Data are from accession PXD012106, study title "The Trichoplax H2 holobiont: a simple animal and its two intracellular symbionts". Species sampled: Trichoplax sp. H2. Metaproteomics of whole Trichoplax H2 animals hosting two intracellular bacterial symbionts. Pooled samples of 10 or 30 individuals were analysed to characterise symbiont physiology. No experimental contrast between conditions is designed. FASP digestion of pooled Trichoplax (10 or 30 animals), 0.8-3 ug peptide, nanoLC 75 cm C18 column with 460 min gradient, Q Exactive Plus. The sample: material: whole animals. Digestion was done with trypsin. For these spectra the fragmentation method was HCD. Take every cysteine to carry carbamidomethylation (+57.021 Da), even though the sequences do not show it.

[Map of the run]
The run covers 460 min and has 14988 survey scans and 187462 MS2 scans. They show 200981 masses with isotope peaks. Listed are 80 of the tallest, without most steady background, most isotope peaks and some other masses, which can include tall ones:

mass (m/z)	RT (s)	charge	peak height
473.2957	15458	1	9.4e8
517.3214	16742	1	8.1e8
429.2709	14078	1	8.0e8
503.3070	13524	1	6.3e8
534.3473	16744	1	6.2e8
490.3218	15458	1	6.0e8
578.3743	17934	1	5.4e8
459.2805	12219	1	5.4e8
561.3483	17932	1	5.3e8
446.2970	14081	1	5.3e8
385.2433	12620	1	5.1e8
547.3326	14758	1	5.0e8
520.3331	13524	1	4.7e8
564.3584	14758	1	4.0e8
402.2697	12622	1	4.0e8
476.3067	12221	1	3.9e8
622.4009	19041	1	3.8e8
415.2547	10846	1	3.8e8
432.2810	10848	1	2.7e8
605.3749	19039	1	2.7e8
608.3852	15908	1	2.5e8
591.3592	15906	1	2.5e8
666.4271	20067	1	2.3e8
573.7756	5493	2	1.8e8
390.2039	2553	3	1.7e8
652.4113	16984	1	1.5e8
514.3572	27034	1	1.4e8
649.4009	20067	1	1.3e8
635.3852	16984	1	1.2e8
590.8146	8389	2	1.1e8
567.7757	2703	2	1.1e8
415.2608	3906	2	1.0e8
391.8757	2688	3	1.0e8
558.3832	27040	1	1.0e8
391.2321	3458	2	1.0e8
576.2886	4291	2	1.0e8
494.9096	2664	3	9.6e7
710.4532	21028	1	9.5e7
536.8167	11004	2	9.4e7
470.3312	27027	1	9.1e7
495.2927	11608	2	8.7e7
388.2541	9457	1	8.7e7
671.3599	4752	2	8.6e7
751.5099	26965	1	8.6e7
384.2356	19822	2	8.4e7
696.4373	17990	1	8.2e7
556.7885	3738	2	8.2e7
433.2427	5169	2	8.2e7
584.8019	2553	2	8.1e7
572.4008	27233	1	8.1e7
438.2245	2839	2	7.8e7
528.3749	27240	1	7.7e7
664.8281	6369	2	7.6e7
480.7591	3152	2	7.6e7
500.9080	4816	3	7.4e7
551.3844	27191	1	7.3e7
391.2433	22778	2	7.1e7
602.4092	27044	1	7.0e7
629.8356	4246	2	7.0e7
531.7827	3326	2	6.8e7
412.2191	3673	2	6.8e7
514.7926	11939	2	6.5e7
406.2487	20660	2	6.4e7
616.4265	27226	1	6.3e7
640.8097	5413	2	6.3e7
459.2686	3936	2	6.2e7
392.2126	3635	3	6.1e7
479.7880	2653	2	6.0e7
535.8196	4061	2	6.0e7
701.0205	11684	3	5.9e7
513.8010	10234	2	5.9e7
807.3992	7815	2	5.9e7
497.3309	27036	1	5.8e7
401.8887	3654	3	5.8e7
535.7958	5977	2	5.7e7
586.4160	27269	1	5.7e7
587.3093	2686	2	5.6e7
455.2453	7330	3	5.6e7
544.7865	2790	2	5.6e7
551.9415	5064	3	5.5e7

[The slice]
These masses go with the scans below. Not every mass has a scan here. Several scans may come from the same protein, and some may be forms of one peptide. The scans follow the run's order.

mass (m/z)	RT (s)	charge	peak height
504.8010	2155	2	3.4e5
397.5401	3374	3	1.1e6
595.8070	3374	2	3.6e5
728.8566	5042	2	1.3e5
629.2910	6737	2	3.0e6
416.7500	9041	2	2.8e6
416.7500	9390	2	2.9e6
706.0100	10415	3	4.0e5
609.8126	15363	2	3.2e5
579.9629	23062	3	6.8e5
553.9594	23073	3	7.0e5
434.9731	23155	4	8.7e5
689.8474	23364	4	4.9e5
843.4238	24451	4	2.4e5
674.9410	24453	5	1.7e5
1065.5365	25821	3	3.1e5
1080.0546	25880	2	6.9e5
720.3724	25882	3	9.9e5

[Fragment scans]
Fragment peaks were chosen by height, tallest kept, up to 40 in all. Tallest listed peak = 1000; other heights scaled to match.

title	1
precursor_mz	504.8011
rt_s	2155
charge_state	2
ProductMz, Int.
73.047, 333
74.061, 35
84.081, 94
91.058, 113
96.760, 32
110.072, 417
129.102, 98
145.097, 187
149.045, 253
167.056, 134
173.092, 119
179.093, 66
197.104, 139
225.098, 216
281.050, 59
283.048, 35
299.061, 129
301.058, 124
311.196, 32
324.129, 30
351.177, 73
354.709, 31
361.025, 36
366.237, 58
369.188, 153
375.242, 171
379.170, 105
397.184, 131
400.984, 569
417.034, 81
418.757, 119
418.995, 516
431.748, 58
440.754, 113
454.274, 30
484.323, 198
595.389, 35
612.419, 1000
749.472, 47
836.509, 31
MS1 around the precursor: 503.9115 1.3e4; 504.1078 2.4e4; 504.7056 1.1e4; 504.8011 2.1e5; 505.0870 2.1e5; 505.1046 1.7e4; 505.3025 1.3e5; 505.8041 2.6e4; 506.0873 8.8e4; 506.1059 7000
Likeliest peptide: TASHPVLRK
Confidence: confident
From: Sorting nexin-2 (TRIADDRAFT_22154, B3RSC5, Trichoplax adhaerens)
Ions assigned:
m/z 612.419: y5
m/z 749.472: y6
m/z 375.242: y6^2
m/z 836.509: y7
m/z 418.757: y7^2
m/z 454.274: y8^2
m/z 173.092: b2
m/z 397.184: b4
m/z 431.748: b8^2
m/z 129.102: y1-18
m/z 595.389: y5-17
m/z 379.170: b4-18
m/z 74.061: a1
m/z 145.097: a2
m/z 369.188: a4
m/z 197.104: int SH-28
m/z 225.098: int SH
m/z 84.081: immonium K-17
m/z 110.072: immonium H

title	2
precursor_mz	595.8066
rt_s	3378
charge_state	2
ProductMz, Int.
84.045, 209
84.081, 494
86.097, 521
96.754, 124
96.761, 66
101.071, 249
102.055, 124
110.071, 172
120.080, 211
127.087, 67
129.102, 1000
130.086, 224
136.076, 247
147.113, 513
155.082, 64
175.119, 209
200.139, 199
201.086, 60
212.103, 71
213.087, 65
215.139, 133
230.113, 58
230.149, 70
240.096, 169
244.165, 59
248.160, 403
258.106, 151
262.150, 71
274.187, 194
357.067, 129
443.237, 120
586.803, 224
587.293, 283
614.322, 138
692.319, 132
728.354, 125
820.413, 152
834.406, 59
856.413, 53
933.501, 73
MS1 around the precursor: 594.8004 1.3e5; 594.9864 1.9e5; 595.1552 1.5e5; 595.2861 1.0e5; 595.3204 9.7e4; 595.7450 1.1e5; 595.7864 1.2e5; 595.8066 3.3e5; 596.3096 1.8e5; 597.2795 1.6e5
Likeliest peptide: QEIKEWETK
Confidence: confident
From: Sorting nexin-2 (TRIADDRAFT_22154, B3RSC5, Trichoplax adhaerens)
Ions assigned:
m/z 147.113: y1
m/z 248.160: y2
m/z 692.319: y5
m/z 820.413: y6
m/z 933.501: y7
m/z 258.106: b2
m/z 129.102: y1-18
m/z 130.086: y1-17
m/z 230.149: y2-18
m/z 240.096: b2-18
m/z 101.071: a1
m/z 230.113: a2
m/z 586.803: precursor-18^2
m/z 587.293: precursor-17^2
m/z 84.045: immonium E-18
m/z 84.081: immonium K-17
m/z 86.097: immonium L/I
m/z 102.055: immonium E

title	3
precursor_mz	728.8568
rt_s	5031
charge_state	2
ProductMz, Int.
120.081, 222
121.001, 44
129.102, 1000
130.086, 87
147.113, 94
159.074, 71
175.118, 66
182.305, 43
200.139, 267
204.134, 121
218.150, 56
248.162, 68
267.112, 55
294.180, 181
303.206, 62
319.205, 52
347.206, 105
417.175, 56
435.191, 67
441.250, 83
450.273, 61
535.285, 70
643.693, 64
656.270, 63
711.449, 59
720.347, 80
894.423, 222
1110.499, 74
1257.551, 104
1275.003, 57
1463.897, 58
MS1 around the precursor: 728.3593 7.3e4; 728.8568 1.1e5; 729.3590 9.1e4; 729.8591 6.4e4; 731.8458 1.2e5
Likeliest peptide: AKFSEGGGASDFVGK
Confidence: confident
From: Sorting nexin-2 (TRIADDRAFT_22154, B3RSC5, Trichoplax adhaerens)
Ions assigned:
m/z 147.113: y1
m/z 204.134: y2
m/z 303.206: y3
m/z 450.273: y4
m/z 894.423: y10
m/z 1110.499: y12
m/z 1257.551: y13
m/z 200.139: b2
m/z 347.206: b3
m/z 129.102: y1-18
m/z 130.086: y1-17
m/z 720.347: precursor-17^2
m/z 120.081: immonium F

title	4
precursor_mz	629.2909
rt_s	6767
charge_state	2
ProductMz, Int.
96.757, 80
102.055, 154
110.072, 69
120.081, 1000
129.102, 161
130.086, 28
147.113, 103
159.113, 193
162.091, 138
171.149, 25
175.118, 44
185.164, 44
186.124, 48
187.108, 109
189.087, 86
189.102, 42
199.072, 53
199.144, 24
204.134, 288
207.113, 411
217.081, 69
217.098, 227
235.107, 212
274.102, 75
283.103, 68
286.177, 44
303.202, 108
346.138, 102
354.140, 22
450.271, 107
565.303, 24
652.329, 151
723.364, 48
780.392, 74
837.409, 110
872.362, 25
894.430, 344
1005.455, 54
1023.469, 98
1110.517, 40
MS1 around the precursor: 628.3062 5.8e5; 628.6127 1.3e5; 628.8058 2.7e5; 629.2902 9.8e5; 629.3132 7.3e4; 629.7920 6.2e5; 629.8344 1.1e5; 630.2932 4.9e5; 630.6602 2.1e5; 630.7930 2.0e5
Compared with scan 3, the neutral mass is about 199.13 Da lighter. Shared peaks include scan 3's y1, y2, y3, y4 and y10.
Likeliest peptide: FSEGGGASDFVGK
Confidence: confident
From: Sorting nexin-2 (TRIADDRAFT_22154, B3RSC5, Trichoplax adhaerens)
Ions assigned:
m/z 147.113: y1
m/z 204.134: y2
m/z 303.202: y3
m/z 450.271: y4
m/z 565.303: y5
m/z 652.329: y6
m/z 723.364: y7
m/z 780.392: y8
m/z 837.409: y9
m/z 894.430: y10
m/z 1023.469: y11
m/z 235.107: b2
m/z 129.102: y1-18
m/z 130.086: y1-17
m/z 186.124: y2-18
m/z 187.108: y2-17
m/z 286.177: y3-17
m/z 1005.455: y11-18
m/z 217.098: b2-18
m/z 346.138: b3-18
m/z 207.113: a2
m/z 189.087: int SE-28
m/z 199.072: int SE-18
m/z 217.081: int SE
m/z 274.102: int SEG
m/z 102.055: immonium E
m/z 120.081: immonium F

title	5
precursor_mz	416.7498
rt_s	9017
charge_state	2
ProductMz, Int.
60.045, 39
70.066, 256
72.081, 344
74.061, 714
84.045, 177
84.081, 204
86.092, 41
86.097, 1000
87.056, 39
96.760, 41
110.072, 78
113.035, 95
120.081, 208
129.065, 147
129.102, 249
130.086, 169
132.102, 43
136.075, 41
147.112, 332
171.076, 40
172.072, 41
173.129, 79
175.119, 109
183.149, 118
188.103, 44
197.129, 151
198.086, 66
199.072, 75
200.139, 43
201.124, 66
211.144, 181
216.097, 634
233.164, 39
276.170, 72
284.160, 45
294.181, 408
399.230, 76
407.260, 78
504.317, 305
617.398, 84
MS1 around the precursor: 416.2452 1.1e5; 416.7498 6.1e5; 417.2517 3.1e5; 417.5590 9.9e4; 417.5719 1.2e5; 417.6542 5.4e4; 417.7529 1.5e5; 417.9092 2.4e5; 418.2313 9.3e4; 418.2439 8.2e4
Likeliest peptide: TNLPLFK
Confidence: leaning
Alternatives: TNLPIFK (doubtful)
From: Sorting nexin-2 (TRIADDRAFT_22154, B3RSC5, Trichoplax adhaerens)
Ions assigned under the best match:
m/z 147.112: y1
m/z 294.181: y2
m/z 407.260: y3
m/z 504.317: y4
m/z 617.398: y5
m/z 216.097: b2
m/z 129.102: y1-18
m/z 130.086: y1-17
m/z 276.170: y2-18
m/z 198.086: b2-18
m/z 199.072: b2-17
m/z 74.061: a1
m/z 188.103: a2
m/z 183.149: int LP-28
m/z 211.144: int LP
m/z 70.066: immonium P
m/z 84.081: immonium K-17
m/z 86.097: immonium L/I
m/z 87.056: immonium N
m/z 120.081: immonium F

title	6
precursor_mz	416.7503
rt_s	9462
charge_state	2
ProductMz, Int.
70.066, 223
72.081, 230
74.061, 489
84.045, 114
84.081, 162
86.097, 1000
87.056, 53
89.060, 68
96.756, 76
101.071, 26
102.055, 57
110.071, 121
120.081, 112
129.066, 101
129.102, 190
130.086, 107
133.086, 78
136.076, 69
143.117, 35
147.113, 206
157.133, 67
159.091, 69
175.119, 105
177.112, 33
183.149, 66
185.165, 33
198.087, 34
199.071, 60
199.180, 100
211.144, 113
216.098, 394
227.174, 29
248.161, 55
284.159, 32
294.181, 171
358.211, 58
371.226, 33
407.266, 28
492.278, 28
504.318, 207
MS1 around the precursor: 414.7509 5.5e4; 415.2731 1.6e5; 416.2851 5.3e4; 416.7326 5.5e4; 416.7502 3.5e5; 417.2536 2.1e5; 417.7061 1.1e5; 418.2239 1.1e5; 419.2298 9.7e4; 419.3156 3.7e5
Likeliest peptide: TNLPLFK
Confidence: leaning
Alternatives: TNLPIFK (doubtful)
From: Sorting nexin-2 (TRIADDRAFT_22154, B3RSC5, Trichoplax adhaerens)
Ions assigned under the best match:
m/z 147.113: y1
m/z 294.181: y2
m/z 407.266: y3
m/z 504.318: y4
m/z 216.098: b2
m/z 129.102: y1-18
m/z 130.086: y1-17
m/z 198.087: b2-18
m/z 199.071: b2-17
m/z 74.061: a1
m/z 183.149: int LP-28
m/z 211.144: int LP
m/z 358.211: int PLF
m/z 70.066: immonium P
m/z 84.081: immonium K-17
m/z 86.097: immonium L/I
m/z 87.056: immonium N
m/z 120.081: immonium F

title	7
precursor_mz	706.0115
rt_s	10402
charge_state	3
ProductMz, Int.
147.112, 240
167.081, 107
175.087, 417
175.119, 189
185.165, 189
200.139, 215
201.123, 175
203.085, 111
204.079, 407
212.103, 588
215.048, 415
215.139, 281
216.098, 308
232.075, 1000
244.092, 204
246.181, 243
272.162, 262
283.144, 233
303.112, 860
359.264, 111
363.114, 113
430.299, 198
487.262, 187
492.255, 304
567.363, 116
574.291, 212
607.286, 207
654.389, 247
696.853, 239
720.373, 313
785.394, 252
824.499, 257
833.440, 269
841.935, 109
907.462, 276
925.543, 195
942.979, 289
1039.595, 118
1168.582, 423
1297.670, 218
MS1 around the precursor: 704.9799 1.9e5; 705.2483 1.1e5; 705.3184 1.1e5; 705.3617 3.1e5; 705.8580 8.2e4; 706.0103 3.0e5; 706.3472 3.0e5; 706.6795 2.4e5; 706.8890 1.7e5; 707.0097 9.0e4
Likeliest peptide: ACAMLSNAEENTGLSHALVK
Confidence: confident
From: Sorting nexin-2 (TRIADDRAFT_22154, B3RSC5, Trichoplax adhaerens)
Ions assigned:
m/z 147.112: y1
m/z 246.181: y2
m/z 359.264: y3
m/z 430.299: y4
m/z 567.363: y5
m/z 654.389: y6
m/z 824.499: y8
m/z 925.543: y9
m/z 1039.595: y10
m/z 1297.670: y12
m/z 785.394: y15^2
m/z 841.935: y16^2
m/z 907.462: y17^2
m/z 942.979: y18^2
m/z 232.075: b2
m/z 303.112: b3
m/z 204.079: a2
m/z 201.123: int LS
m/z 203.085: int AM
m/z 216.098: int NT
m/z 244.092: int EN
m/z 363.114: int CAM

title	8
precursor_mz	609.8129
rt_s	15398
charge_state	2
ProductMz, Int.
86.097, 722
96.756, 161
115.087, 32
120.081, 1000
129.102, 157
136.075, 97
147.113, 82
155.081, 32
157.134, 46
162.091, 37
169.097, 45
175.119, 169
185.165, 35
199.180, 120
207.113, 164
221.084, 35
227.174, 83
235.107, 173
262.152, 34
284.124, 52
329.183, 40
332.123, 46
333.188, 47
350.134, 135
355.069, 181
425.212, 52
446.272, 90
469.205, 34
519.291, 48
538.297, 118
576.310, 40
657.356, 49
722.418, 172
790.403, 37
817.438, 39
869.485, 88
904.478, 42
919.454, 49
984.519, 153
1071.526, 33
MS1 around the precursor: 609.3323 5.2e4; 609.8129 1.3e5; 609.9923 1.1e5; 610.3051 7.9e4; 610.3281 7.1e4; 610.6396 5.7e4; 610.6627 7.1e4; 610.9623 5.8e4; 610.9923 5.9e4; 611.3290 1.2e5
Likeliest peptide: FSDFLALYSR
Confidence: confident
From: Sorting nexin-2 (TRIADDRAFT_22154, B3RSC5, Trichoplax adhaerens)
Ions assigned:
m/z 175.119: y1
m/z 262.152: y2
m/z 425.212: y3
m/z 538.297: y4
m/z 722.418: y6
m/z 869.485: y7
m/z 984.519: y8
m/z 235.107: b2
m/z 350.134: b3
m/z 332.123: b3-18
m/z 207.113: a2
m/z 86.097: immonium L/I
m/z 120.081: immonium F
m/z 136.075: immonium Y

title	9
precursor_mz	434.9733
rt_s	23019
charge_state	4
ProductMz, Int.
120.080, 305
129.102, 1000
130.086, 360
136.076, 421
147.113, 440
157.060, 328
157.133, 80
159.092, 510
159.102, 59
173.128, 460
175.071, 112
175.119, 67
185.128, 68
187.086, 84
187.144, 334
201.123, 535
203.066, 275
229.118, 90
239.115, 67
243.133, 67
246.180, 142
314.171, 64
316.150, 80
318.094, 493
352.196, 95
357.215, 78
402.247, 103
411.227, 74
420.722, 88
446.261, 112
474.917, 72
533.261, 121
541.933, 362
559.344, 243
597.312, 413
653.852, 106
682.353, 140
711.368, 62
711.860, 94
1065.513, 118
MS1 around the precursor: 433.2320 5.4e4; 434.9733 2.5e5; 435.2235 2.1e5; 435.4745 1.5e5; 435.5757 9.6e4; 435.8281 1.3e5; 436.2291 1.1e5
Likeliest peptide: ISDDIKDEIERFEK
Confidence: confident
From: Sorting nexin-2 (TRIADDRAFT_22154, B3RSC5, Trichoplax adhaerens)
Ions assigned:
m/z 147.113: y1
m/z 411.227: y6^2
m/z 1065.513: y8
m/z 533.261: y8^2
m/z 597.312: y9^2
m/z 653.852: y10^2
m/z 711.368: y11^2
m/z 541.933: y13^3
m/z 201.123: b2
m/z 316.150: b3
m/z 129.102: y1-18
m/z 130.086: y1-17
m/z 173.128: a2
m/z 318.094: int SDD
m/z 357.215: int DIK
m/z 120.080: immonium F

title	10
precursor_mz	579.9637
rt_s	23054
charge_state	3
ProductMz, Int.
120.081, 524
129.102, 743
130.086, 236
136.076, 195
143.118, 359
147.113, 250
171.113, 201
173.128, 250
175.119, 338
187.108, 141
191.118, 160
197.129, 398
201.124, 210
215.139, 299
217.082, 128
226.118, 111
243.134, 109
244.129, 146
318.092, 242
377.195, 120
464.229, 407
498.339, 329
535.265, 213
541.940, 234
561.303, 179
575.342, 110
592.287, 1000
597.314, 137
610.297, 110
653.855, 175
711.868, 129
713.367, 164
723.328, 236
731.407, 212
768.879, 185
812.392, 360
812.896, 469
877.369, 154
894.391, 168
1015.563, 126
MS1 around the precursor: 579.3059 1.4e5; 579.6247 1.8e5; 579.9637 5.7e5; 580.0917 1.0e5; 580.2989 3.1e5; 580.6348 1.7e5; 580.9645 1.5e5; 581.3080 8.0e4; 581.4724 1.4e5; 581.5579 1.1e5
Likeliest peptide: ISDDIKDEIERFEK picked at isotope +1
Confidence: fairly confident
From: Sorting nexin-2 (TRIADDRAFT_22154, B3RSC5, Trichoplax adhaerens)
Ions assigned:
m/z 147.113: y1
m/z 597.314: y9^2
m/z 653.855: y10^2
m/z 768.879: y12^2
m/z 812.392: y13^2
m/z 201.124: b2
m/z 129.102: y1-18
m/z 130.086: y1-17
m/z 173.128: a2
m/z 318.092: int SDD
m/z 120.081: immonium F
m/z 812.896: y13^2 iso1

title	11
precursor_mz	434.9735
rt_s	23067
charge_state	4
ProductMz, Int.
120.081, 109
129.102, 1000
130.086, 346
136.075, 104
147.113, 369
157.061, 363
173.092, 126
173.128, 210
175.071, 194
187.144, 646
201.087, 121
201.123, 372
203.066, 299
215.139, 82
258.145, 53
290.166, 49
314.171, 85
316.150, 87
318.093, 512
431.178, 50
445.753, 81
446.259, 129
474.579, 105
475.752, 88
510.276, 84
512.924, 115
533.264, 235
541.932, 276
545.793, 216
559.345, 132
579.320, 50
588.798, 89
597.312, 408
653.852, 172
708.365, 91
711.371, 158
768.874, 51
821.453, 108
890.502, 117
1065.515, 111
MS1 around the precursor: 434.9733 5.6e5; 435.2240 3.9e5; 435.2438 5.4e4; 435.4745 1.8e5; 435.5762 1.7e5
Same precursor as scan 9. Recurring here: scan 9's b3, y1, y8, y8^2, y9^2, y10^2, y11^2 and y13^3.
Likeliest peptide: ISDDIKDEIERFEK
Confidence: confident
From: Sorting nexin-2 (TRIADDRAFT_22154, B3RSC5, Trichoplax adhaerens)
Ions assigned:
m/z 147.113: y1
m/z 579.320: y4
m/z 290.166: y4^2
m/z 708.365: y5
m/z 821.453: y6
m/z 475.752: y7^2
m/z 1065.515: y8
m/z 533.264: y8^2
m/z 597.312: y9^2
m/z 653.852: y10^2
m/z 711.371: y11^2
m/z 474.579: y11^3
m/z 768.874: y12^2
m/z 512.924: y12^3
m/z 541.932: y13^3
m/z 201.123: b2
m/z 316.150: b3
m/z 431.178: b4
m/z 129.102: y1-18
m/z 130.086: y1-17
m/z 258.145: y2-18
m/z 588.798: y9-17^2
m/z 173.128: a2
m/z 175.071: int SD-28
m/z 203.066: int SD
m/z 318.093: int SDD
m/z 120.081: immonium F

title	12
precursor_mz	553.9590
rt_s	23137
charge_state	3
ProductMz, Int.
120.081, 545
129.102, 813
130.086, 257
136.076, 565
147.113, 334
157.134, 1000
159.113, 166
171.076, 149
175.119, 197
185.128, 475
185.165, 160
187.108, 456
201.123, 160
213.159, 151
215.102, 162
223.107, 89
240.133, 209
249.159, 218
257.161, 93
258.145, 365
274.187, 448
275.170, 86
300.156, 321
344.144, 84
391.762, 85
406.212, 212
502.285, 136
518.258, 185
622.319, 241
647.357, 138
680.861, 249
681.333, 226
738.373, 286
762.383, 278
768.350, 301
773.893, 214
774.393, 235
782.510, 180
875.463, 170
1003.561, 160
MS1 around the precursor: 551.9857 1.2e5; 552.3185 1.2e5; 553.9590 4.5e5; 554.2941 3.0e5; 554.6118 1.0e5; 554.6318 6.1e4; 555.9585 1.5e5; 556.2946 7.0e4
Likeliest peptide: LADVEEKIDQLMQK
Confidence: confident
From: Sorting nexin-2 (TRIADDRAFT_22154, B3RSC5, Trichoplax adhaerens)
Ions assigned:
m/z 147.113: y1
m/z 275.170: y2
m/z 406.212: y3
m/z 647.357: y5
m/z 762.383: y6
m/z 875.463: y7
m/z 1003.561: y8
m/z 502.285: y8^2
m/z 680.861: y11^2
m/z 738.373: y12^2
m/z 773.893: y13^2
m/z 185.128: b2
m/z 300.156: b3
m/z 129.102: y1-18
m/z 130.086: y1-17
m/z 257.161: y2-18
m/z 258.145: y2-17
m/z 622.319: y10-18^2
m/z 157.134: a2
m/z 187.108: int DV-28
m/z 215.102: int DV
m/z 344.144: int DVE
m/z 774.393: y13^2 iso1

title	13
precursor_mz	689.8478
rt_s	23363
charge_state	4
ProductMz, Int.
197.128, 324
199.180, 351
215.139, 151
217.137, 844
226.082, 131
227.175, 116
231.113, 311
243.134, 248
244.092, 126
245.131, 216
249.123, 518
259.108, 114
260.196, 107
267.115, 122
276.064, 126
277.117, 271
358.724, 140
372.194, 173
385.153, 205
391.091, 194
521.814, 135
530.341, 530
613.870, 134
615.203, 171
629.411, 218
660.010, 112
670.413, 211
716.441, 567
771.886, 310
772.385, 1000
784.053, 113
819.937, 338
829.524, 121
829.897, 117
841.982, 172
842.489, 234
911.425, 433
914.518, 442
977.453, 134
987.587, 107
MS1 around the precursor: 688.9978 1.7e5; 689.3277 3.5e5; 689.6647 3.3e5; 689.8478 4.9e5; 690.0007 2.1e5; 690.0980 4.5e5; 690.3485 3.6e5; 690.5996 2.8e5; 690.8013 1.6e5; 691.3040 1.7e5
Likeliest peptide: EFLENEQDLPHATNMSALSVGGLKR
Confidence: fairly confident
From: Sorting nexin-2 (TRIADDRAFT_22154, B3RSC5, Trichoplax adhaerens)
Ions assigned:
m/z 530.341: y5
m/z 629.411: y6
m/z 716.441: y7
m/z 358.724: y7^2
m/z 829.524: y8
m/z 987.587: y10
m/z 819.937: y16^2
m/z 277.117: b2
m/z 259.108: b2-18
m/z 372.194: b3-18
m/z 249.123: a2

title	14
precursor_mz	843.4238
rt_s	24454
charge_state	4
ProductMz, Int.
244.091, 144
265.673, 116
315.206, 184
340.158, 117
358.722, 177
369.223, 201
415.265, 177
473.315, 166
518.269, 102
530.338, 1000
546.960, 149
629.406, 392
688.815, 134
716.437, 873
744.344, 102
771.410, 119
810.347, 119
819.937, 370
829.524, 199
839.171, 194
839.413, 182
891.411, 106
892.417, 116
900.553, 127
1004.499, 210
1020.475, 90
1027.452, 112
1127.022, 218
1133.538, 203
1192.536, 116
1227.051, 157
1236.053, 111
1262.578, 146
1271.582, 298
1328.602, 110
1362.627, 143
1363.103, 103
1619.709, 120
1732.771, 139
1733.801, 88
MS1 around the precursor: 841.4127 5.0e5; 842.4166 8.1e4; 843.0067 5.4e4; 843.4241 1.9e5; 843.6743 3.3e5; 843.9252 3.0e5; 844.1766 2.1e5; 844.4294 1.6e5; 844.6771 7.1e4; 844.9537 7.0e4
Relative to scan 13, this peptide measures about 614.30 Da heavier. Shared peaks include that scan's y5, y6, y7, y7^2, y8 and y16^2. Moved by the same mass: that scan's b2 to 891.411 (b7 here).
Likeliest peptide: DTELREFLENEQDLPHATNMSALSVGGLKR
Confidence: confident
From: Sorting nexin-2 (TRIADDRAFT_22154, B3RSC5, Trichoplax adhaerens)
Ions assigned:
m/z 473.315: y4
m/z 530.338: y5
m/z 265.673: y5^2
m/z 629.406: y6
m/z 315.206: y6^2
m/z 716.437: y7
m/z 358.722: y7^2
m/z 829.524: y8
m/z 415.265: y8^2
m/z 900.553: y9
m/z 771.410: y15^2
m/z 819.937: y16^2
m/z 546.960: y16^3
m/z 744.344: b6
m/z 891.411: b7
m/z 1004.499: b8
m/z 1133.538: b9
m/z 688.815: b11^2
m/z 1619.709: b13
m/z 1127.022: b19^2
m/z 1192.536: b20^2
m/z 1236.053: b21^2
m/z 1271.582: b22^2
m/z 1227.051: b21-18^2
m/z 1262.578: b22-18^2
m/z 1362.627: b24-18^2
m/z 1363.103: b24-17^2
m/z 244.091: int EN
m/z 892.417: b7 iso1

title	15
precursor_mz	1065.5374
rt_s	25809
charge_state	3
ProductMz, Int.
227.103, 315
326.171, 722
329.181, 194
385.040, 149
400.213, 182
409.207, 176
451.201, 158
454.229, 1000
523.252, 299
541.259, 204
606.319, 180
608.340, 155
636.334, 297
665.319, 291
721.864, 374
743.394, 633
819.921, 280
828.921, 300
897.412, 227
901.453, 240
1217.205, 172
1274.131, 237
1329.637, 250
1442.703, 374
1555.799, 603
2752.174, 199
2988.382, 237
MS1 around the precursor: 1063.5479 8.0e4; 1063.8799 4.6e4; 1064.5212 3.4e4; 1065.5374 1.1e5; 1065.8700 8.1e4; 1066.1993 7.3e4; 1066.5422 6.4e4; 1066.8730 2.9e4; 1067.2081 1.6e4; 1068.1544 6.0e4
Likeliest peptide: YVESLLHTQEELITYWEGFIPEVQSIA
Confidence: tentative
From: Sorting nexin-2 (TRIADDRAFT_22154, B3RSC5, Trichoplax adhaerens), if the peptide is right
Ions assigned:
m/z 743.394: y7
m/z 1329.637: b11
m/z 665.319: b11^2
m/z 1442.703: b12
m/z 721.864: b12^2
m/z 1555.799: b13
m/z 828.921: b14^2
m/z 400.213: y4-18
m/z 819.921: b14-18^2
m/z 901.453: b15-18^2
m/z 227.103: int PE
m/z 326.171: int PEV
m/z 329.181: int QSI
m/z 454.229: int PEVQ
m/z 541.259: int PEVQS

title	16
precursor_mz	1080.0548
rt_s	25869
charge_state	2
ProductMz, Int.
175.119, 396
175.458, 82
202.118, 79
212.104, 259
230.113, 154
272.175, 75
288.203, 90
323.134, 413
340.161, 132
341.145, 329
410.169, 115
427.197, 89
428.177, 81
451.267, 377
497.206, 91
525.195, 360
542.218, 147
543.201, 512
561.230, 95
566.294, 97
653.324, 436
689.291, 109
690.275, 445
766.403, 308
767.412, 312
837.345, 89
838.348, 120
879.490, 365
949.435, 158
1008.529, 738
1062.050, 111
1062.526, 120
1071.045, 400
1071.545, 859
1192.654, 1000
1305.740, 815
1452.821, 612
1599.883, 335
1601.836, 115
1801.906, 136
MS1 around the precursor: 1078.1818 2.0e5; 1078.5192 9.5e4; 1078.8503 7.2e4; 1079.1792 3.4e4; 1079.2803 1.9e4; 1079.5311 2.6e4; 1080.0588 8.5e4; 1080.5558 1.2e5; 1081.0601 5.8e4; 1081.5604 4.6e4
Likeliest peptide: QTQSDFFLLAELLSDYIR
Confidence: confident
From: Sorting nexin-2 (TRIADDRAFT_22154, B3RSC5, Trichoplax adhaerens)
Ions assigned:
m/z 175.119: y1
m/z 288.203: y2
m/z 451.267: y3
m/z 566.294: y4
m/z 653.324: y5
m/z 766.403: y6
m/z 879.490: y7
m/z 1008.529: y8
m/z 1192.654: y10
m/z 1305.740: y11
m/z 1452.821: y12
m/z 1599.883: y13
m/z 230.113: b2
m/z 212.104: b2-18
m/z 340.161: b3-18
m/z 341.145: b3-17
m/z 427.197: b4-18
m/z 428.177: b4-17
m/z 542.218: b5-18
m/z 543.201: b5-17
m/z 689.291: b6-18
m/z 690.275: b6-17
m/z 837.345: b7-17
m/z 949.435: b8-18
m/z 1062.526: b9-18
m/z 202.118: a2
m/z 1071.045: precursor-18^2
m/z 1071.545: precursor-17^2
m/z 410.169: int DFF
m/z 497.206: int SDFF

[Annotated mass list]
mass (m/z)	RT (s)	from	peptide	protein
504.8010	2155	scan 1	TASHPVLRK	Sorting nexin-2 (B3RSC5)
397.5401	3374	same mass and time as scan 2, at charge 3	QEIKEWETK	Sorting nexin-2 (B3RSC5)
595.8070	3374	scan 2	QEIKEWETK	Sorting nexin-2 (B3RSC5)
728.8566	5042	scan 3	AKFSEGGGASDFVGK	Sorting nexin-2 (B3RSC5)
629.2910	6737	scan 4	FSEGGGASDFVGK	Sorting nexin-2 (B3RSC5)
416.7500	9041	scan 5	TNLPLFK (I or L uncertain)	Sorting nexin-2 (B3RSC5)
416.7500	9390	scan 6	TNLPLFK (I or L uncertain)	Sorting nexin-2 (B3RSC5)
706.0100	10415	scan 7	ACAMLSNAEENTGLSHALVK	Sorting nexin-2 (B3RSC5)
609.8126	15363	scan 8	FSDFLALYSR	Sorting nexin-2 (B3RSC5)
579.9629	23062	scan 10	ISDDIKDEIERFEK picked at isotope +1	Sorting nexin-2 (B3RSC5)
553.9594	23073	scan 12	LADVEEKIDQLMQK	Sorting nexin-2 (B3RSC5)
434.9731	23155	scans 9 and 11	ISDDIKDEIERFEK	Sorting nexin-2 (B3RSC5)
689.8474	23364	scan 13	EFLENEQDLPHATNMSALSVGGLKR	Sorting nexin-2 (B3RSC5)
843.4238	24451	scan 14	DTELREFLENEQDLPHATNMSALSVGGLKR	Sorting nexin-2 (B3RSC5)
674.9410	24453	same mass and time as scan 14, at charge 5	DTELREFLENEQDLPHATNMSALSVGGLKR	Sorting nexin-2 (B3RSC5)
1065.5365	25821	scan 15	YVESLLHTQEELITYWEGFIPEVQSIA (uncertain)	Sorting nexin-2 (B3RSC5), if the peptide is right
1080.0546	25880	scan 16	QTQSDFFLLAELLSDYIR	Sorting nexin-2 (B3RSC5)
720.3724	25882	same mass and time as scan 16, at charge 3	QTQSDFFLLAELLSDYIR	Sorting nexin-2 (B3RSC5)

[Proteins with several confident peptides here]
- Scans 1, 2, 3, 4, 5, 6, 7, 8, 9, 10, 11, 12, 13, 14 and 16: 12 peptides of Sorting nexin-2 (TRIADDRAFT_22154, B3RSC5, Trichoplax adhaerens). These scans cover residues 27-33, 43-52, 78-92, 104-142, 206-257, 307-315 and 326-339 of its 378 residues. Scan 15 may belong here too.